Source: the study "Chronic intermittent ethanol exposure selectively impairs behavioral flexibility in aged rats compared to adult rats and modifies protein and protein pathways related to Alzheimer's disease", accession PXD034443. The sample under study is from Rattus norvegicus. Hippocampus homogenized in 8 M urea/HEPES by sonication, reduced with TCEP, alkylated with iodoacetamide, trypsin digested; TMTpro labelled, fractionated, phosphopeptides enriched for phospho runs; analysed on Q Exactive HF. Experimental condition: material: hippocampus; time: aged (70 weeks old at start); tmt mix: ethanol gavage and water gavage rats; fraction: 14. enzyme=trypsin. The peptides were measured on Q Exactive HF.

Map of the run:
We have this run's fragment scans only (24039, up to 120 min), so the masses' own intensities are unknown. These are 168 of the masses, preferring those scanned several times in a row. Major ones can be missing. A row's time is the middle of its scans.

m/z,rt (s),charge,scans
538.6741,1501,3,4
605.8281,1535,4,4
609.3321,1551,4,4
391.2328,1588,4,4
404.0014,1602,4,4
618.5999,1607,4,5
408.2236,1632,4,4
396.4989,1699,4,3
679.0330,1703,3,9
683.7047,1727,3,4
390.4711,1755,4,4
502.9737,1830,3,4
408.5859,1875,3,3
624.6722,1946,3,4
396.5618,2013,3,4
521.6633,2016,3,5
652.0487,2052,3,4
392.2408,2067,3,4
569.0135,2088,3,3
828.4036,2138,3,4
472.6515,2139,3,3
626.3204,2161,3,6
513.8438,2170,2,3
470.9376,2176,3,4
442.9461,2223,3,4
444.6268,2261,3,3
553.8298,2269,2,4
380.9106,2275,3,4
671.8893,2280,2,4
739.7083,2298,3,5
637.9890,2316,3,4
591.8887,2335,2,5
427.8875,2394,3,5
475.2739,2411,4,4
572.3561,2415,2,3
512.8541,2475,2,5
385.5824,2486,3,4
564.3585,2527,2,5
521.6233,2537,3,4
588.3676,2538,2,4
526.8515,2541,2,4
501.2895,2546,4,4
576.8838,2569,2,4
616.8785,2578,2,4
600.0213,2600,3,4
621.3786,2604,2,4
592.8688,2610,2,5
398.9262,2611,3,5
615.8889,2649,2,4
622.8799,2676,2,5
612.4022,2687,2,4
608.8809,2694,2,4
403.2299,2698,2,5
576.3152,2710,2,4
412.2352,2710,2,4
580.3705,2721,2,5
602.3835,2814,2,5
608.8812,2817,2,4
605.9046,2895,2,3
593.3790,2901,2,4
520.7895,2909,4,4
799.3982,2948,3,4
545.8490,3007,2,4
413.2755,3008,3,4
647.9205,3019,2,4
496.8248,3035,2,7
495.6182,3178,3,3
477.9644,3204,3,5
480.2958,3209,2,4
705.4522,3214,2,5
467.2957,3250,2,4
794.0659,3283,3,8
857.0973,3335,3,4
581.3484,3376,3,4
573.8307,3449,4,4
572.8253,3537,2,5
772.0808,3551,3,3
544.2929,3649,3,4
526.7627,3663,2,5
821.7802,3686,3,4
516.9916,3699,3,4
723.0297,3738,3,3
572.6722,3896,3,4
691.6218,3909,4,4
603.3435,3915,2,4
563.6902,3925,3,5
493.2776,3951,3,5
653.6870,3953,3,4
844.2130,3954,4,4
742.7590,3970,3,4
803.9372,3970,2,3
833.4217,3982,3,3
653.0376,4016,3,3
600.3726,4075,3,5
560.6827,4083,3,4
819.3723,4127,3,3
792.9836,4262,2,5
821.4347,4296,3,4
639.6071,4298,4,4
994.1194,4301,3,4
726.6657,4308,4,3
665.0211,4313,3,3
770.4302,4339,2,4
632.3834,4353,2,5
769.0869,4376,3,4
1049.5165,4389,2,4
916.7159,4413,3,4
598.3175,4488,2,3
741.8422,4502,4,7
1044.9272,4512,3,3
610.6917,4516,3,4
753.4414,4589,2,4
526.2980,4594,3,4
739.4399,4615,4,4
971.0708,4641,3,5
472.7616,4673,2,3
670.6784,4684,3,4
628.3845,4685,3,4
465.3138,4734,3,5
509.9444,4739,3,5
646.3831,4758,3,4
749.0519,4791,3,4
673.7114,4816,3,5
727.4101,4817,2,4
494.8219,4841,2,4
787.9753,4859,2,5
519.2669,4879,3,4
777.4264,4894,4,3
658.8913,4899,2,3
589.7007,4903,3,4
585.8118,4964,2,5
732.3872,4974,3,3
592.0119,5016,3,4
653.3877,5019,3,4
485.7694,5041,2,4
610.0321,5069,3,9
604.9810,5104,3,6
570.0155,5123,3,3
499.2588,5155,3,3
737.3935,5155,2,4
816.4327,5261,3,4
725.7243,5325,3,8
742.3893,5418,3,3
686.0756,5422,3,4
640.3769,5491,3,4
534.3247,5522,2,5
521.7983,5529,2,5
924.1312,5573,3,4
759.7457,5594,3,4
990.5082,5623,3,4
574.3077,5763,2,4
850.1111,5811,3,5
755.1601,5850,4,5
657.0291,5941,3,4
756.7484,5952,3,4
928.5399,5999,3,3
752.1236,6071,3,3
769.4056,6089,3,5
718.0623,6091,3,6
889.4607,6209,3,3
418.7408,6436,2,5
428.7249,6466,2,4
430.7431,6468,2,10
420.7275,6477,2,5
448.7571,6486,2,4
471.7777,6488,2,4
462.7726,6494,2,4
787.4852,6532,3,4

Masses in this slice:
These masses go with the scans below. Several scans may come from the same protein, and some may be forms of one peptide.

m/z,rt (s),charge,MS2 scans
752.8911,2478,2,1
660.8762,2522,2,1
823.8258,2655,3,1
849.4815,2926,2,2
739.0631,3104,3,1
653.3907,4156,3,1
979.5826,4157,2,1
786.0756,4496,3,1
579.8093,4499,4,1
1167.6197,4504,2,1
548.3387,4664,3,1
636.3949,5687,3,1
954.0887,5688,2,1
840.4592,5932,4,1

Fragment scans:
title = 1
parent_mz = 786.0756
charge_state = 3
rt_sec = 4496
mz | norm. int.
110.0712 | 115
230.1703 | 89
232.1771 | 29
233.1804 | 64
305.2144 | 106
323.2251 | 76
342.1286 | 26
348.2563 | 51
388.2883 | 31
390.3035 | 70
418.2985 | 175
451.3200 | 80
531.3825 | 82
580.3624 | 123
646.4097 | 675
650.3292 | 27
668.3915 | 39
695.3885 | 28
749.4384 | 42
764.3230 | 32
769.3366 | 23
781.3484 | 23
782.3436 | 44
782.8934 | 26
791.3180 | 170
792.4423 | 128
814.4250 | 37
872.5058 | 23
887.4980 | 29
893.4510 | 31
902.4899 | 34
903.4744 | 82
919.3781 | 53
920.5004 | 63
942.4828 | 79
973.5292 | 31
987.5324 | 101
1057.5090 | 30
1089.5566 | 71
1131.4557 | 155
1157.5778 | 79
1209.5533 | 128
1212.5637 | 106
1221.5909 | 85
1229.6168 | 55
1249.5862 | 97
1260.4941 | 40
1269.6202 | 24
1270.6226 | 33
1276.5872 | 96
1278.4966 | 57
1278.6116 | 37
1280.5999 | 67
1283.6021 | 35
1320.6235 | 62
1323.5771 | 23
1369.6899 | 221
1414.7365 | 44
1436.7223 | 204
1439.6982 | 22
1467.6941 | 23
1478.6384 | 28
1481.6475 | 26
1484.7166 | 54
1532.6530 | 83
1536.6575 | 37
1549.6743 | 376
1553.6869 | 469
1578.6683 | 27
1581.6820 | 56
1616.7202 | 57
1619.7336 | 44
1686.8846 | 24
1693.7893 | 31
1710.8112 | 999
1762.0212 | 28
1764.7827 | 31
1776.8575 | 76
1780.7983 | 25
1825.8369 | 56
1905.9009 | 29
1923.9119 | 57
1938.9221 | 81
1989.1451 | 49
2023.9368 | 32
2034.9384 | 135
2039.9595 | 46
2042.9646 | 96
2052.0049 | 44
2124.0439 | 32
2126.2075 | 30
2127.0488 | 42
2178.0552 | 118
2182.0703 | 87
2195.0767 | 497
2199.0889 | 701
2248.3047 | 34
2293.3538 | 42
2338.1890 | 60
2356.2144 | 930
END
Peak labels: 451.3200 y1, 580.3624 y2, 695.3885 y3, 792.4423 y4, 920.5004 y5, 1057.5090 y6, 1270.6226 y8, 1369.6899 y9, 1484.7166 y10, 1710.8112 y12, 1825.8369 y13, 1938.9221 y14, 418.2985 b1, 531.3825 b2, 646.4097 b3, 872.5058 b5, 987.5324 b6, 1436.7223 b10, 1776.8575 b13, 1905.9009 b14, 902.4899 y5-H2O, 903.4744 y5-NH3, 1467.6941 y10-NH3, 1693.7893 y12-NH3, 390.3035 a1, 2356.2144 prec, 342.1286 int(DPE), 305.2144 whole tag
Shortlist:
1) [TMTpro]-LLDPEDVNVDQPDEK[TMTpro] with a sodium ion in place of a proton (+21.982 Da) (unlocalised) [0.90]
Source protein: Spectrin beta chain, non-erythrocytic 2 (Sptbn2, Q9QWN8)

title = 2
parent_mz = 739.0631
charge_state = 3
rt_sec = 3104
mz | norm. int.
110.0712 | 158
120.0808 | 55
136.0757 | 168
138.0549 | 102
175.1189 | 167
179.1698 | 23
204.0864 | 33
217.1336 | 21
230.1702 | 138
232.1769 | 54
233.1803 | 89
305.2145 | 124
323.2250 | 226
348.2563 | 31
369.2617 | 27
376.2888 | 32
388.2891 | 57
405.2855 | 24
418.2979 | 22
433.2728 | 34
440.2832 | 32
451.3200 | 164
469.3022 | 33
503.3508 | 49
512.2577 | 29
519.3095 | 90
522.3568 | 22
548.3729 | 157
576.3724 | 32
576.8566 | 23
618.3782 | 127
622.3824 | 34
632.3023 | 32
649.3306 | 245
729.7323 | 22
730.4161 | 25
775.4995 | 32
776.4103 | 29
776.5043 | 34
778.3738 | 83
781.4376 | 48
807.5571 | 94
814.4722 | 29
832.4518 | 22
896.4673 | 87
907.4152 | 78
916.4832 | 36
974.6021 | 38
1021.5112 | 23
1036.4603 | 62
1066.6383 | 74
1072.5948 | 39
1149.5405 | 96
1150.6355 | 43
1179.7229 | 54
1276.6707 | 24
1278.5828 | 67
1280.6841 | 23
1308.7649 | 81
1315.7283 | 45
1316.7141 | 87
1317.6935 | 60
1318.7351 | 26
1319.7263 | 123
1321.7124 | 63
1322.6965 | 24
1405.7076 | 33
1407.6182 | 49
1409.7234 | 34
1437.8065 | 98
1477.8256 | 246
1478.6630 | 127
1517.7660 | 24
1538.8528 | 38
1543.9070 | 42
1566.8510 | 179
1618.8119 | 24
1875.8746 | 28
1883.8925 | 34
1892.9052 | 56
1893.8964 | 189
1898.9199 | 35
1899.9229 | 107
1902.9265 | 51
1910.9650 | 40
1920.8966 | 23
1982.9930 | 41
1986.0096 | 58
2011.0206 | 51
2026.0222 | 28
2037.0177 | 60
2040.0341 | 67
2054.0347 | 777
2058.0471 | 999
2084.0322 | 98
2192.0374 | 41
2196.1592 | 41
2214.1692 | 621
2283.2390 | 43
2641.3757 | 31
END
Peak labels: 175.1189 y1, 649.3306 y5, 778.3738 y6, 907.4152 y7, 1036.4603 y8, 1149.5405 y9, 1278.5828 y10, 1407.6182 y11, 1478.6630 y12, 369.2617 b1(2+), 469.3022 b3(2+), 1066.6383 b4, 1179.7229 b5, 1308.7649 b6, 1437.8065 b7, 1566.8510 b8, 832.4518 b9(2+), 632.3023 y5-NH3, 1538.8528 a8, 120.0808 imm. F, 305.2145 whole tag
Shortlist:
1) [TMTpro]-K[TMTpro]AEELEEEPFTER [0.99]
Source protein: Thyroid hormone receptor-associated protein 3 (Thrap3, Q5M7V8)
Looks chimeric with: [TMTpro]-VDVYDEGSYTC[Carbamidomethyl]SVQTQHEPK[TMTpro] (4+, m/z 738.37): 451.3200 y1, 519.3095 b2, 548.3729 y2, 618.3782 b3, 781.4376 b4, 814.4722 y4, 896.4673 b5, 1517.7660 y10, 1618.8119 y11

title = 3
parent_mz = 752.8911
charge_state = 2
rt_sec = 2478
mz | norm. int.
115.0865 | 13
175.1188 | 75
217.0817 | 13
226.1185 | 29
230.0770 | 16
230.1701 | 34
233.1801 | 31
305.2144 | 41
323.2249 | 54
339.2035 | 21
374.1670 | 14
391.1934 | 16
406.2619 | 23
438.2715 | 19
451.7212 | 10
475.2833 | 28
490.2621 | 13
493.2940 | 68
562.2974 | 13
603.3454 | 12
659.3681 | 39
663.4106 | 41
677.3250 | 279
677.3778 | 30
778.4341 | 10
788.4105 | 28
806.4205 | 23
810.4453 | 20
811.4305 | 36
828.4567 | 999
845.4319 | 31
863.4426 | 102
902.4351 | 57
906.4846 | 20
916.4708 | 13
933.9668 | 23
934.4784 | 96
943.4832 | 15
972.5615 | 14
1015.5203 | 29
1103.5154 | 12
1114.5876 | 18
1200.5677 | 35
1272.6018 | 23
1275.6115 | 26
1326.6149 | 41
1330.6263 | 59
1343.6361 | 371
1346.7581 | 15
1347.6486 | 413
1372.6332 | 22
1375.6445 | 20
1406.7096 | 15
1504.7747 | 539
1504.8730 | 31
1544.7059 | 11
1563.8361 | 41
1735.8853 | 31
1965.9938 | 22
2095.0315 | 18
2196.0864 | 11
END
Peak labels: 175.1188 y1, 391.1934 y3, 490.2621 y4, 603.3454 y5, 828.4567 y7, 943.4832 y8, 1103.5154 y9, 562.2974 b2, 677.3250 b3, 902.4351 b5, 1015.5203 b6, 1114.5876 b7, 374.1670 y3-NH3, 810.4453 y7-H2O, 811.4305 y7-NH3, 1504.7747 prec, 339.2035 int(PQL), 438.2715 int(PQLV), 305.2144 whole tag
Shortlist:
1) [TMTpro]-PC[Carbamidomethyl]DPQLVSER [0.99]
Source protein: Spectrin beta chain, non-erythrocytic 2 (Sptbn2, Q9QWN8)

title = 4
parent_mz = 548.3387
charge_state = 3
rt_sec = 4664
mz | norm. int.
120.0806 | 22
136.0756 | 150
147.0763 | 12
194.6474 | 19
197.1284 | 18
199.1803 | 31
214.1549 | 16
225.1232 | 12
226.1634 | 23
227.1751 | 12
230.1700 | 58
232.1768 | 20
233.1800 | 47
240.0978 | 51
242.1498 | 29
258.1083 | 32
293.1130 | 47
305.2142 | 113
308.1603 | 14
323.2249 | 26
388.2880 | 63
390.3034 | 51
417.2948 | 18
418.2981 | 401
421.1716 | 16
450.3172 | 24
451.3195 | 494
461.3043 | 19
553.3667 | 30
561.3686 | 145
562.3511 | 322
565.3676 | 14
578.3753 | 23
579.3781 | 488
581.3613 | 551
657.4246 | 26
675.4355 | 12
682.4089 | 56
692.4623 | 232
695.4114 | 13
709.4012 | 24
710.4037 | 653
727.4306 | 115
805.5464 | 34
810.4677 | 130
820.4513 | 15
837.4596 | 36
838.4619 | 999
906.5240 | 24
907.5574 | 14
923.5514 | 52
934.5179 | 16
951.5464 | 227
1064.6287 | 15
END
Peak labels: 451.3195 y1, 226.1634 y1(2+), 579.3781 y2, 692.4623 y3, 805.5464 y4, 418.2981 b1, 581.3613 b2, 710.4037 b3, 838.4619 b4, 951.5464 b5, 1064.6287 b6, 561.3686 y2-H2O, 562.3511 y2-NH3, 675.4355 y3-NH3, 820.4513 b4-H2O, 934.5179 b5-NH3, 390.3034 a1, 553.3667 a2, 682.4089 a3, 810.4677 a4, 923.5514 a5, 199.1803 int(LL-CO), 214.1549 int(QL-CO), 227.1751 int(LL), 240.0978 int(EQ-H2O), 242.1498 int(QL), 258.1083 int(EQ), 293.1130 int(YE), 421.1716 int(YEQ), 136.0756 imm. Y, 305.2142 whole tag
Shortlist:
1) [TMTpro]-LYEQLLQK[TMTpro] [0.99]
Source protein: DDHD domain containing 1 (Ddhd1, A0A8I5ZSB2)

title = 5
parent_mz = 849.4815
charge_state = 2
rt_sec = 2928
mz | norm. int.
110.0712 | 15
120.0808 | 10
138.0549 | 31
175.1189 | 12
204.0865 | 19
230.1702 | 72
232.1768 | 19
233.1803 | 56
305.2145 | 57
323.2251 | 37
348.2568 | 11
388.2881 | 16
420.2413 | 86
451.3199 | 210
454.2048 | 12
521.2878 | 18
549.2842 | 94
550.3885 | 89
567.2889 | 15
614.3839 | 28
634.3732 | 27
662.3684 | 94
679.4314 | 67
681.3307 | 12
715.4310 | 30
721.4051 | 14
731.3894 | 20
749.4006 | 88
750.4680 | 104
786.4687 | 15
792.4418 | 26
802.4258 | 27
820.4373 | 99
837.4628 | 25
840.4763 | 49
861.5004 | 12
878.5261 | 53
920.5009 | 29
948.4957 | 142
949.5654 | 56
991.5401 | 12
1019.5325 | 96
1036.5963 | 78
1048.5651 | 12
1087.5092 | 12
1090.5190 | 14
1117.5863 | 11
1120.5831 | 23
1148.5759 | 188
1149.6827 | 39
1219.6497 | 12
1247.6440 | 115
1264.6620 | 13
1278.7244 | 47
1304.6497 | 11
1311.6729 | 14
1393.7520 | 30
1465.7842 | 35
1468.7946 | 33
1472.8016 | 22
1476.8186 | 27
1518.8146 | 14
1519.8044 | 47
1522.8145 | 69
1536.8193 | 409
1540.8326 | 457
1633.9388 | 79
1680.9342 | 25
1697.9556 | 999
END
Peak labels: 451.3199 y1, 550.3885 y2, 679.4314 y3, 750.4680 y4, 878.5261 y5, 949.5654 y6, 1036.5963 y7, 1149.6827 y8, 1278.7244 y9, 420.2413 b1, 549.2842 b2, 662.3684 b3, 749.4006 b4, 820.4373 b5, 948.4957 b6, 1019.5325 b7, 1148.5759 b8, 1247.6440 b9, 861.5004 y5-NH3, 731.3894 b4-H2O, 802.4258 b5-H2O, 521.2878 a2, 634.3732 a3, 721.4051 a4, 792.4418 a5, 920.5009 a6, 991.5401 a7, 1120.5831 a8, 1219.6497 a9, 840.4763 prec-H2O(2+), 1697.9556 prec, 305.2145 whole tag
Shortlist:
1) [TMTpro]-DELSAQAEVK[TMTpro] [0.99]
Source protein: Spectrin beta chain, non-erythrocytic 2 (Sptbn2, Q9QWN8)

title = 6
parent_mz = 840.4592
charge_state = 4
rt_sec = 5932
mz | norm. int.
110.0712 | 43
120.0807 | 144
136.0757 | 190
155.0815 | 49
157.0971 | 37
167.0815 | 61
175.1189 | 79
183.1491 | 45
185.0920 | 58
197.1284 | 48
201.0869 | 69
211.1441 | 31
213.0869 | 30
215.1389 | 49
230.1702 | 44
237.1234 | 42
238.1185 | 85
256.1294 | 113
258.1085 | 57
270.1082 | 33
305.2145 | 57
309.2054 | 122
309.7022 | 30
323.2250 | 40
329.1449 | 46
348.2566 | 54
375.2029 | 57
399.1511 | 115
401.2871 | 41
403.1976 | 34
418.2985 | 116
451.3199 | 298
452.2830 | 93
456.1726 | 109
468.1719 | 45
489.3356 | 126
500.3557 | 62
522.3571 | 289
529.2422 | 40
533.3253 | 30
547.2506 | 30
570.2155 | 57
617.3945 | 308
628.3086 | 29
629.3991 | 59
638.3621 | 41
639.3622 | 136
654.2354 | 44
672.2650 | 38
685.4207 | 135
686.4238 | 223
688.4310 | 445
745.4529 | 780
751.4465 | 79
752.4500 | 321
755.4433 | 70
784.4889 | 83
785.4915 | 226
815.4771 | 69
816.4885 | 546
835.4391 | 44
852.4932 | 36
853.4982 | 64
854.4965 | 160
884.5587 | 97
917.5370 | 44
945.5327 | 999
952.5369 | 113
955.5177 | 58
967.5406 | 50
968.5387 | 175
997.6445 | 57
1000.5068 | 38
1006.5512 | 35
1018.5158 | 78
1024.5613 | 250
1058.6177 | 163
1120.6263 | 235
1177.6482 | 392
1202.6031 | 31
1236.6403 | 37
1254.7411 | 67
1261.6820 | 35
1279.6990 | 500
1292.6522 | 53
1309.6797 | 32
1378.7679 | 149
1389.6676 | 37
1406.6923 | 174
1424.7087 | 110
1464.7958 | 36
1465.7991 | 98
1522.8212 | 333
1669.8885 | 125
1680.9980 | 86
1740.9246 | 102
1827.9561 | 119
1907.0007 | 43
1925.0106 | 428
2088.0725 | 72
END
Peak labels: 175.1189 y1, 401.2871 y3, 500.3557 y4, 629.3991 y5, 815.4771 y6, 952.5369 y7, 1120.6263 y9, 1177.6482 y10, 1464.7958 y13, 418.2985 b1, 489.3356 b2, 617.3945 b3, 688.4310 b4, 745.4529 b5, 816.4885 b6, 945.5327 b7, 1058.6177 b8, 1006.5512 y8-NH3, 1254.7411 b10-H2O, 917.5370 a7, 155.0815 int(GP), 157.0971 int(PS-CO), 167.0815 int(PS-H2O), 185.0920 int(PS), 197.1284 int(LT-H2O), 201.0869 int(AE), 215.1389 int(LT), 238.1185 int(PSA-H2O), 256.1294 int(PSA), 258.1085 int(GAE), 329.1449 int(AGAE), 403.1976 int(PSAF), 547.2506 int(PSAFGS), 110.0712 imm. H, 120.0807 imm. F, 136.0757 imm. Y, 305.2145 whole tag
Shortlist:
1) [TMTpro]-LAQAGAEILTYPSAFGSVTGPAHWEVLLR [0.99]
Source protein: Deaminated glutathione amidase (Nit1, Q7TQ94)
Looks chimeric with: [TMTpro]-FWITNGPDADVLVVYAK[TMTpro] (3+, m/z 839.47): 451.3199 y1, 522.3571 y2, 638.3621 b2, 685.4207 y3, 751.4465 b3, 784.4889 y4, 852.4932 b4

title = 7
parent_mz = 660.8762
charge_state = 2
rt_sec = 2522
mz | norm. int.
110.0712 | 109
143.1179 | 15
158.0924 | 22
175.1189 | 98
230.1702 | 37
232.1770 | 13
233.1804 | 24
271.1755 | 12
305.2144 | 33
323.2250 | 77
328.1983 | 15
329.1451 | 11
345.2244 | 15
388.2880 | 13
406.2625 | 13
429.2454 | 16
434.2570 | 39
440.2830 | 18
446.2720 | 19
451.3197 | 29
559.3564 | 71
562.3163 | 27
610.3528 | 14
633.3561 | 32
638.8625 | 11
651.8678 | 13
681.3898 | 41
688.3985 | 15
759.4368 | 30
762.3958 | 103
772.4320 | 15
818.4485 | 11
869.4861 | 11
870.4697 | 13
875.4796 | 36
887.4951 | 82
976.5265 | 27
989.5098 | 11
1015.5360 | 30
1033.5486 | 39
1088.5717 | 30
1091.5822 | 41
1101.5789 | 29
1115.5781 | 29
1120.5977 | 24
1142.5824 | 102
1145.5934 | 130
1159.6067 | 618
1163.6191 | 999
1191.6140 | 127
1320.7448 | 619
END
Peak labels: 175.1189 y1, 345.2244 y3, 446.2720 y4, 559.3564 y5, 688.3985 y6, 759.4368 y7, 887.4951 y8, 434.2570 b1, 562.3163 b2, 633.3561 b3, 762.3958 b4, 875.4796 b5, 976.5265 b6, 1033.5486 b7, 158.0924 y1-NH3, 271.1755 y2-NH3, 328.1983 y3-NH3, 429.2454 y4-NH3, 869.4861 y8-H2O, 870.4697 y8-NH3, 1015.5360 b7-H2O, 406.2625 a1, 651.8678 prec-H2O(2+), 1320.7448 prec, 305.2144 whole tag
Shortlist:
1) [TMTpro]-EQAELTGIR [0.99]
Source protein: Serine/threonine-protein phosphatase PGAM5, mitochondrial (Pgam5, Q562B5)

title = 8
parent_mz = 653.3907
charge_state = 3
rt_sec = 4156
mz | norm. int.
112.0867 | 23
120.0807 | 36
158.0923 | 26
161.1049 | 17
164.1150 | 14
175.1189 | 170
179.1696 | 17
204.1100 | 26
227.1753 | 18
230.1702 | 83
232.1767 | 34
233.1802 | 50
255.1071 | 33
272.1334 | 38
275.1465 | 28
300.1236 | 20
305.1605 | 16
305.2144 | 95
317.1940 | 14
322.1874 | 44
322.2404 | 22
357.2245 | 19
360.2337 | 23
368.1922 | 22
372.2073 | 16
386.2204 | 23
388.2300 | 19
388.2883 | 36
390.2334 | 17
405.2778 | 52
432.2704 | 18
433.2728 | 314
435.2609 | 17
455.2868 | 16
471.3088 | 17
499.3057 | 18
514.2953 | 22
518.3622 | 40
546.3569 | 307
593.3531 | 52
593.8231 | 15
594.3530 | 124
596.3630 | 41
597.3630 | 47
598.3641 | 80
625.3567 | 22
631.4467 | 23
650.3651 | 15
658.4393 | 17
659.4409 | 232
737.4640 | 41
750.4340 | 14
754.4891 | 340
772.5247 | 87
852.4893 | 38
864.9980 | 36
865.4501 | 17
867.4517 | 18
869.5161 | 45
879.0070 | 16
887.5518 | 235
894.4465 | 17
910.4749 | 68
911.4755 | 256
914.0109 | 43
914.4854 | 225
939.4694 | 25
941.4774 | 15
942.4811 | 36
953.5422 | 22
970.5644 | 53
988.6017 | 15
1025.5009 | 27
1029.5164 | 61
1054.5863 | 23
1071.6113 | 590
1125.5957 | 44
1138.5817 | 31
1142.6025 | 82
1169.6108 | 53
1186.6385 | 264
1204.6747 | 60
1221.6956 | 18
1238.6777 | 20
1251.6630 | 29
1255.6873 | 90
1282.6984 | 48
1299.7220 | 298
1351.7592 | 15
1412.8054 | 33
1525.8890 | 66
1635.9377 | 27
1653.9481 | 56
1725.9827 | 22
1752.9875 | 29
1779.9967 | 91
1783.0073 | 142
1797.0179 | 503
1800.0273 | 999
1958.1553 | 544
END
Peak labels: 175.1189 y1, 322.1874 y2, 754.4891 y3, 869.5161 y4, 435.2609 y4(2+), 970.5644 y5, 1071.6113 y6, 1186.6385 y7, 593.8231 y7(2+), 1299.7220 y8, 650.3651 y8(2+), 1412.8054 y9, 1525.8890 y10, 433.2728 b1, 546.3569 b2, 659.4409 b3, 772.5247 b4, 887.5518 b5, 988.6017 b6, 1204.6747 b8, 158.0923 y1-NH3, 305.1605 y2-NH3, 737.4640 y3-NH3, 852.4893 y4-NH3, 953.5422 y5-NH3, 1054.5863 y6-NH3, 1169.6108 y7-NH3, 1282.6984 y8-NH3, 405.2778 a1, 518.3622 a2, 631.4467 a3, 1958.1553 prec, 227.1753 int(LL), 455.2868 int(LLLD), 750.4340 int(TTDK[TMTpro]), 112.0867 imm. R-NH3, 120.0807 imm. F, 305.2144 whole tag
Shortlist:
1) [TMTpro]-QLLLDTTDK[TMTpro]FR [0.99]
Source protein: Spectrin beta chain, non-erythrocytic 2 (Sptbn2, Q9QWN8)

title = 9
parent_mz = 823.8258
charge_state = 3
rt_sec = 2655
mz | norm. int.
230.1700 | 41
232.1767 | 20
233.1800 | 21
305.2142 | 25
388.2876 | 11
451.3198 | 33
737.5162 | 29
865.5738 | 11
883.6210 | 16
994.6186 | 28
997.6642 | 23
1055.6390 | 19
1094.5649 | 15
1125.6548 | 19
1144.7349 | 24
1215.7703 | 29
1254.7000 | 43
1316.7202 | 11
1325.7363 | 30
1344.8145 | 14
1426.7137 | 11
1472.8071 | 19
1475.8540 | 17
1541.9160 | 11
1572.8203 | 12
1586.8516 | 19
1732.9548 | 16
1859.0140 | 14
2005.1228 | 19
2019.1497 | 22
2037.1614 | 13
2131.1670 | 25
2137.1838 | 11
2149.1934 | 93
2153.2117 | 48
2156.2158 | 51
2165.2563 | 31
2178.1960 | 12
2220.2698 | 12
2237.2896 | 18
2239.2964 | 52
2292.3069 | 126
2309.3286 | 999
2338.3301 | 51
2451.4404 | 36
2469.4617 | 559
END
Peak labels: 451.3198 y1, 883.6210 y2, 997.6642 y3, 1144.7349 y4, 1215.7703 y5, 1344.8145 y6, 1475.8540 y7, 1732.9548 y9, 737.5162 b1, 865.5738 b2, 994.6186 b3, 1125.6548 b4, 1254.7000 b5, 1325.7363 b6, 1472.8071 b7, 1586.8516 b8, 2019.1497 b9, 2469.4617 prec, 305.2142 whole tag
Shortlist:
1) [TMTpro]-K[TMTpro]QEMEAFNK[TMTpro]K[TMTpro] [0.90]
Source protein: Spectrin beta chain, non-erythrocytic 2 (Sptbn2, Q9QWN8)

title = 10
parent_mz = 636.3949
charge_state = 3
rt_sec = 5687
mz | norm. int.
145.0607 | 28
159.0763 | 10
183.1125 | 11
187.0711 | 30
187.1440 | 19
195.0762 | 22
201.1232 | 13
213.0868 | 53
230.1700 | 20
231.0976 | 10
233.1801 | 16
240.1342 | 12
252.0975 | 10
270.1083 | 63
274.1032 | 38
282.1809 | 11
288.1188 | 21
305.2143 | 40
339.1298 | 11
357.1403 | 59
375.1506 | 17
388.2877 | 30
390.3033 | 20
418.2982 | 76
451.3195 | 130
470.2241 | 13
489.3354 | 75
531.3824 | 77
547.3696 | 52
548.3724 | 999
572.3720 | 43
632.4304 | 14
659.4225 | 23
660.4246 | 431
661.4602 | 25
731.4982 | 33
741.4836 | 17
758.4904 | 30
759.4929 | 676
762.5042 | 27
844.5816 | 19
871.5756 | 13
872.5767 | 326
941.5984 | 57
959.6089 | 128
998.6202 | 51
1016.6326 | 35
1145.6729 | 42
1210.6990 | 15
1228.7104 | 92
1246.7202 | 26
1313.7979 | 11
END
Peak labels: 451.3195 y1, 548.3724 y2, 661.4602 y3, 762.5042 y4, 418.2982 b1, 531.3824 b2, 660.4246 b3, 759.4929 b4, 872.5767 b5, 959.6089 b6, 1016.6326 b7, 1145.6729 b8, 1246.7202 b9, 741.4836 b4-H2O, 941.5984 b6-H2O, 998.6202 b7-H2O, 1228.7104 b9-H2O, 390.3033 a1, 632.4304 a3, 731.4982 a4, 844.5816 a5, 145.0607 int(SG), 159.0763 int(GE-CO), 183.1125 int(LS-H2O), 187.0711 int(GE), 201.1232 int(LS), 213.0868 int(ET-H2O), 231.0976 int(ET), 270.1083 int(GET-H2O), 274.1032 int(SGE), 288.1188 int(GET), 375.1506 int(SGET), 305.2143 whole tag
Shortlist:
1) [TMTpro]-LLEVLSGETLPK[TMTpro] [0.99]
Source protein: Spectrin beta chain, non-erythrocytic 2 (Sptbn2, Q9QWN8)

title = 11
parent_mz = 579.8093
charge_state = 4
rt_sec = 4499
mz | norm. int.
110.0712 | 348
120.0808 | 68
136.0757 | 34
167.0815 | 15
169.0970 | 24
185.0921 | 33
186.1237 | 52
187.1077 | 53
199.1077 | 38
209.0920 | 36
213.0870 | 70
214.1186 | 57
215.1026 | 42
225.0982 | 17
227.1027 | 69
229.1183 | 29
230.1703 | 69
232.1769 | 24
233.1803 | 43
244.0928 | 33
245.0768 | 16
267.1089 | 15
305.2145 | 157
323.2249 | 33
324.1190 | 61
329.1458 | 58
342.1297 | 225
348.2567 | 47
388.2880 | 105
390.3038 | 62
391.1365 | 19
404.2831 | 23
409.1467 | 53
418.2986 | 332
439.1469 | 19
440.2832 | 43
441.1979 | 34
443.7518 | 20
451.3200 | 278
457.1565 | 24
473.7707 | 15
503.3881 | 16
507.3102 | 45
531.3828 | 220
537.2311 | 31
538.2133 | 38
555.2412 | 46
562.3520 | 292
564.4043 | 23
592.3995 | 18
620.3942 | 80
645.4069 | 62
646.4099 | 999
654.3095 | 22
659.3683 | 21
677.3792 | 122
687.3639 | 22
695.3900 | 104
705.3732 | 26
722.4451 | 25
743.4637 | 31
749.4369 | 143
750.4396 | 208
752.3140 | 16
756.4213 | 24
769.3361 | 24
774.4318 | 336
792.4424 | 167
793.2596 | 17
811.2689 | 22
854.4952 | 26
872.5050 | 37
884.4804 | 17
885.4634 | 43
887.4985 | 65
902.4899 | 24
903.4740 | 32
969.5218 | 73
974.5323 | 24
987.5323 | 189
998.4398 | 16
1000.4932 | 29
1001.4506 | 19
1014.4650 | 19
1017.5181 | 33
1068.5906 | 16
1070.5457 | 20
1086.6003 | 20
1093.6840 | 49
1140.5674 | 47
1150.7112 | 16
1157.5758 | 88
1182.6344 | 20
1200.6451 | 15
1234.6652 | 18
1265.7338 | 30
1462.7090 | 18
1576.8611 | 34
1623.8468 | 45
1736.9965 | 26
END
Peak labels: -
Shortlist: unidentified

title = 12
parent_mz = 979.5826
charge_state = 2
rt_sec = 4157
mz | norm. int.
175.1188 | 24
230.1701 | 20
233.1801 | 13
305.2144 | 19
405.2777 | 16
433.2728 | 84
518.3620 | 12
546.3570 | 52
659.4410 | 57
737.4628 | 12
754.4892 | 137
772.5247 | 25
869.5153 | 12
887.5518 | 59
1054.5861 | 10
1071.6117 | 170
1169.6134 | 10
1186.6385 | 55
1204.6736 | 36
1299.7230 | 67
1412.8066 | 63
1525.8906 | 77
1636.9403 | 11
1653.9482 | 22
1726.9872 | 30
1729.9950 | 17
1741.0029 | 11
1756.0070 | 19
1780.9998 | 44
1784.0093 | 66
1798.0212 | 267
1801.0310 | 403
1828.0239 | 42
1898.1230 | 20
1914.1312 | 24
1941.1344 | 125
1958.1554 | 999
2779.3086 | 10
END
The same neutral mass as scan 8, at another charge and at about the same time. Shared peaks include scan 8's y1, y3, y4, y6, y7, y8, y9 and y10.
Peak labels: 175.1188 y1, 754.4892 y3, 869.5153 y4, 1071.6117 y6, 1186.6385 y7, 1299.7230 y8, 1412.8066 y9, 1525.8906 y10, 433.2728 b1, 546.3570 b2, 659.4410 b3, 772.5247 b4, 887.5518 b5, 1204.6736 b8, 737.4628 y3-NH3, 1054.5861 y6-NH3, 1169.6134 y7-NH3, 405.2777 a1, 518.3620 a2, 1958.1554 prec, 305.2144 whole tag
Shortlist:
1) [TMTpro]-QLLLDTTDK[TMTpro]FR [0.99]
Source protein: Spectrin beta chain, non-erythrocytic 2 (Sptbn2, Q9QWN8)

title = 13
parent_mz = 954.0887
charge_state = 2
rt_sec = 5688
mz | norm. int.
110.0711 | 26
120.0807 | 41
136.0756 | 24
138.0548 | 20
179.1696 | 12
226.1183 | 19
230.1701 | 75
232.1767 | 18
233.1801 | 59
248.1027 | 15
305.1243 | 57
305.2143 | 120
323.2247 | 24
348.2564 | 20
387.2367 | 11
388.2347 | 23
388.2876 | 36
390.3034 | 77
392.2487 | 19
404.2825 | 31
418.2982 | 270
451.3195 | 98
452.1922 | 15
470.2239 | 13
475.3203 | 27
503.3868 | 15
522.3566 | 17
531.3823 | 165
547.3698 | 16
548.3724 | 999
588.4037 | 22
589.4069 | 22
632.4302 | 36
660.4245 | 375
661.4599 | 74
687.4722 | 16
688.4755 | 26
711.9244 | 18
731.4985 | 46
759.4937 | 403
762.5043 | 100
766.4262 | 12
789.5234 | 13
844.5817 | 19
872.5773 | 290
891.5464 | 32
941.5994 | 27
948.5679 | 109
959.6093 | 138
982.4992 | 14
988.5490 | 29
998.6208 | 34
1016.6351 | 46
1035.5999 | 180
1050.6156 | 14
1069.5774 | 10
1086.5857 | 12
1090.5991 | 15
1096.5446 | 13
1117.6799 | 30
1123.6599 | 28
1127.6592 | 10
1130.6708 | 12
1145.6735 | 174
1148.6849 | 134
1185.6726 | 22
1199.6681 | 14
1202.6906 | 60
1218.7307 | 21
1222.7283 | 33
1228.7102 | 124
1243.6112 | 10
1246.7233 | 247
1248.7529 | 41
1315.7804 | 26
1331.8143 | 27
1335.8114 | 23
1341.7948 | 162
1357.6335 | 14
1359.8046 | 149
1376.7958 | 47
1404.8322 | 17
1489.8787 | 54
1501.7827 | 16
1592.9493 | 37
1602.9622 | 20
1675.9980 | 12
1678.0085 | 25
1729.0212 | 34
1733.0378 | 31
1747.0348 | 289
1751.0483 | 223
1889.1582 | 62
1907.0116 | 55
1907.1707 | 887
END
The same neutral mass as scan 10, at another charge and at about the same time. Shared peaks include scan 10's b6, b7, b8, b9, y1, y2, y3 and y4.
Peak labels: 451.3195 y1, 548.3724 y2, 661.4599 y3, 762.5043 y4, 891.5464 y5, 948.5679 y6, 1035.5999 y7, 1148.6849 y8, 1376.7958 y10, 1489.8787 y11, 418.2982 b1, 531.3823 b2, 660.4245 b3, 759.4937 b4, 872.5773 b5, 959.6093 b6, 1016.6351 b7, 1145.6735 b8, 1246.7233 b9, 1359.8046 b10, 1130.6708 y8-H2O, 941.5994 b6-H2O, 998.6208 b7-H2O, 1127.6592 b8-H2O, 1228.7102 b9-H2O, 1341.7948 b10-H2O, 390.3034 a1, 503.3868 a2, 632.4302 a3, 731.4985 a4, 844.5817 a5, 1117.6799 a8, 1218.7307 a9, 1331.8143 a10, 1907.1707 prec, 305.2143 whole tag
Shortlist:
1) [TMTpro]-LLEVLSGETLPK[TMTpro] [0.99]
Source protein: Spectrin beta chain, non-erythrocytic 2 (Sptbn2, Q9QWN8)

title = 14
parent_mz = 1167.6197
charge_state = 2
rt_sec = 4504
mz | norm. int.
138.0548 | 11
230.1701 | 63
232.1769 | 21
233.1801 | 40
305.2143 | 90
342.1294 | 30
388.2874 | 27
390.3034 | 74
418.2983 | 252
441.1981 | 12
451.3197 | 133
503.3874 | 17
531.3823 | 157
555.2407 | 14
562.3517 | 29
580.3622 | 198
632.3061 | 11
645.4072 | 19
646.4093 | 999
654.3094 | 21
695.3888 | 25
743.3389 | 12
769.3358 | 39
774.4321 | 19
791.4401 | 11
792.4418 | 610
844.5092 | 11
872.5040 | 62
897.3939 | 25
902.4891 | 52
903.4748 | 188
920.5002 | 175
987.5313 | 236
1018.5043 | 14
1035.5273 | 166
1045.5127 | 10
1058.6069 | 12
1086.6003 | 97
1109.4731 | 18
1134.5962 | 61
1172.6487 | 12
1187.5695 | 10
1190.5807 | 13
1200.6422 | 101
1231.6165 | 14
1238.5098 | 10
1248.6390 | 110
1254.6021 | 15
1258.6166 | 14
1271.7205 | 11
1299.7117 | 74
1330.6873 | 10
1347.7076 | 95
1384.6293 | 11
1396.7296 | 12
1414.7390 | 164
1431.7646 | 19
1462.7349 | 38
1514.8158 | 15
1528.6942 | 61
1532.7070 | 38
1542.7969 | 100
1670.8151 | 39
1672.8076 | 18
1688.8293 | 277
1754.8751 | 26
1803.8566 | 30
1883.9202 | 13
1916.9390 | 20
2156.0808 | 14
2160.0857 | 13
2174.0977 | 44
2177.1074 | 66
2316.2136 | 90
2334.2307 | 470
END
Relative to scan 1, this peptide measures about 21.98 Da lighter. Shared peaks include scan 1's b3, b5, b6, y1, y2, y3, y4 and y5. Shifted by that mass: that scan's b10 to 1414.7390, b13 to 1754.8751, b14 to 1883.9202, y6 to 1035.5273, y8 to 1248.6390.
Peak labels: 451.3197 y1, 580.3622 y2, 695.3888 y3, 792.4418 y4, 920.5002 y5, 1035.5273 y6, 1134.5962 y7, 1248.6390 y8, 1347.7076 y9, 1462.7349 y10, 1688.8293 y12, 1803.8566 y13, 1916.9390 y14, 418.2983 b1, 531.3823 b2, 646.4093 b3, 872.5040 b5, 987.5313 b6, 1086.6003 b7, 1200.6422 b8, 1299.7117 b9, 1414.7390 b10, 1542.7969 b11, 1754.8751 b13, 1883.9202 b14, 562.3517 y2-H2O, 774.4321 y4-H2O, 902.4891 y5-H2O, 903.4748 y5-NH3, 1018.5043 y6-NH3, 1231.6165 y8-NH3, 1330.6873 y9-NH3, 1670.8151 y12-H2O, 1396.7296 b10-H2O, 390.3034 a1, 503.3874 a2, 844.5092 a5, 1058.6069 a7, 1172.6487 a8, 1271.7205 a9, 2334.2307 prec, 342.1294 int(DPE), 441.1981 int(PEDV), 555.2407 int(PEDVN), 654.3094 int(PEDVNV), 305.2143 whole tag
Shortlist:
1) [TMTpro]-LLDPEDVNVDQPDEK[TMTpro] [0.99]
Source protein: Spectrin beta chain, non-erythrocytic 2 (Sptbn2, Q9QWN8)

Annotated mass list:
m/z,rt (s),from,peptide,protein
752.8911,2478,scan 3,[TMTpro]-PC[Carbamidomethyl]DPQLVSER,Sptbn2
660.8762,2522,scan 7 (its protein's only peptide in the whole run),[TMTpro]-EQAELTGIR,Pgam5 (rests on one peptide)
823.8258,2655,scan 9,[TMTpro]-K[TMTpro]QEMEAFNK[TMTpro]K[TMTpro],Sptbn2
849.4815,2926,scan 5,[TMTpro]-DELSAQAEVK[TMTpro],Sptbn2
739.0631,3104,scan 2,[TMTpro]-K[TMTpro]AEELEEEPFTER,Thrap3
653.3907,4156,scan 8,[TMTpro]-QLLLDTTDK[TMTpro]FR,Sptbn2
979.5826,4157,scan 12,[TMTpro]-QLLLDTTDK[TMTpro]FR,Sptbn2
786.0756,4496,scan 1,"[TMTpro]-LLDPEDVNVDQPDEK[TMTpro] and a sodium ion in place of a proton (+21.982 Da), position not fixed by the fragments",Sptbn2
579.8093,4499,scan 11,not assigned,-
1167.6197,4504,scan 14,[TMTpro]-LLDPEDVNVDQPDEK[TMTpro],Sptbn2
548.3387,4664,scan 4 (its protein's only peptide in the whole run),[TMTpro]-LYEQLLQK[TMTpro],Ddhd1 (rests on one peptide)
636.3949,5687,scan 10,[TMTpro]-LLEVLSGETLPK[TMTpro],Sptbn2
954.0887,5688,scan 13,[TMTpro]-LLEVLSGETLPK[TMTpro],Sptbn2
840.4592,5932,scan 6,[TMTpro]-LAQAGAEILTYPSAFGSVTGPAHWEVLLR,Nit1

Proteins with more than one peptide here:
- Scans 1, 3, 5, 8, 9, 10, 12, 13 and 14: 6 peptides of Spectrin beta chain, non-erythrocytic 2 (Sptbn2, Q9QWN8). These scans cover residues 94-105, 253-267, 606-615, 1619-1628, 1901-1911 and 2228-2237 of its 2388 residues.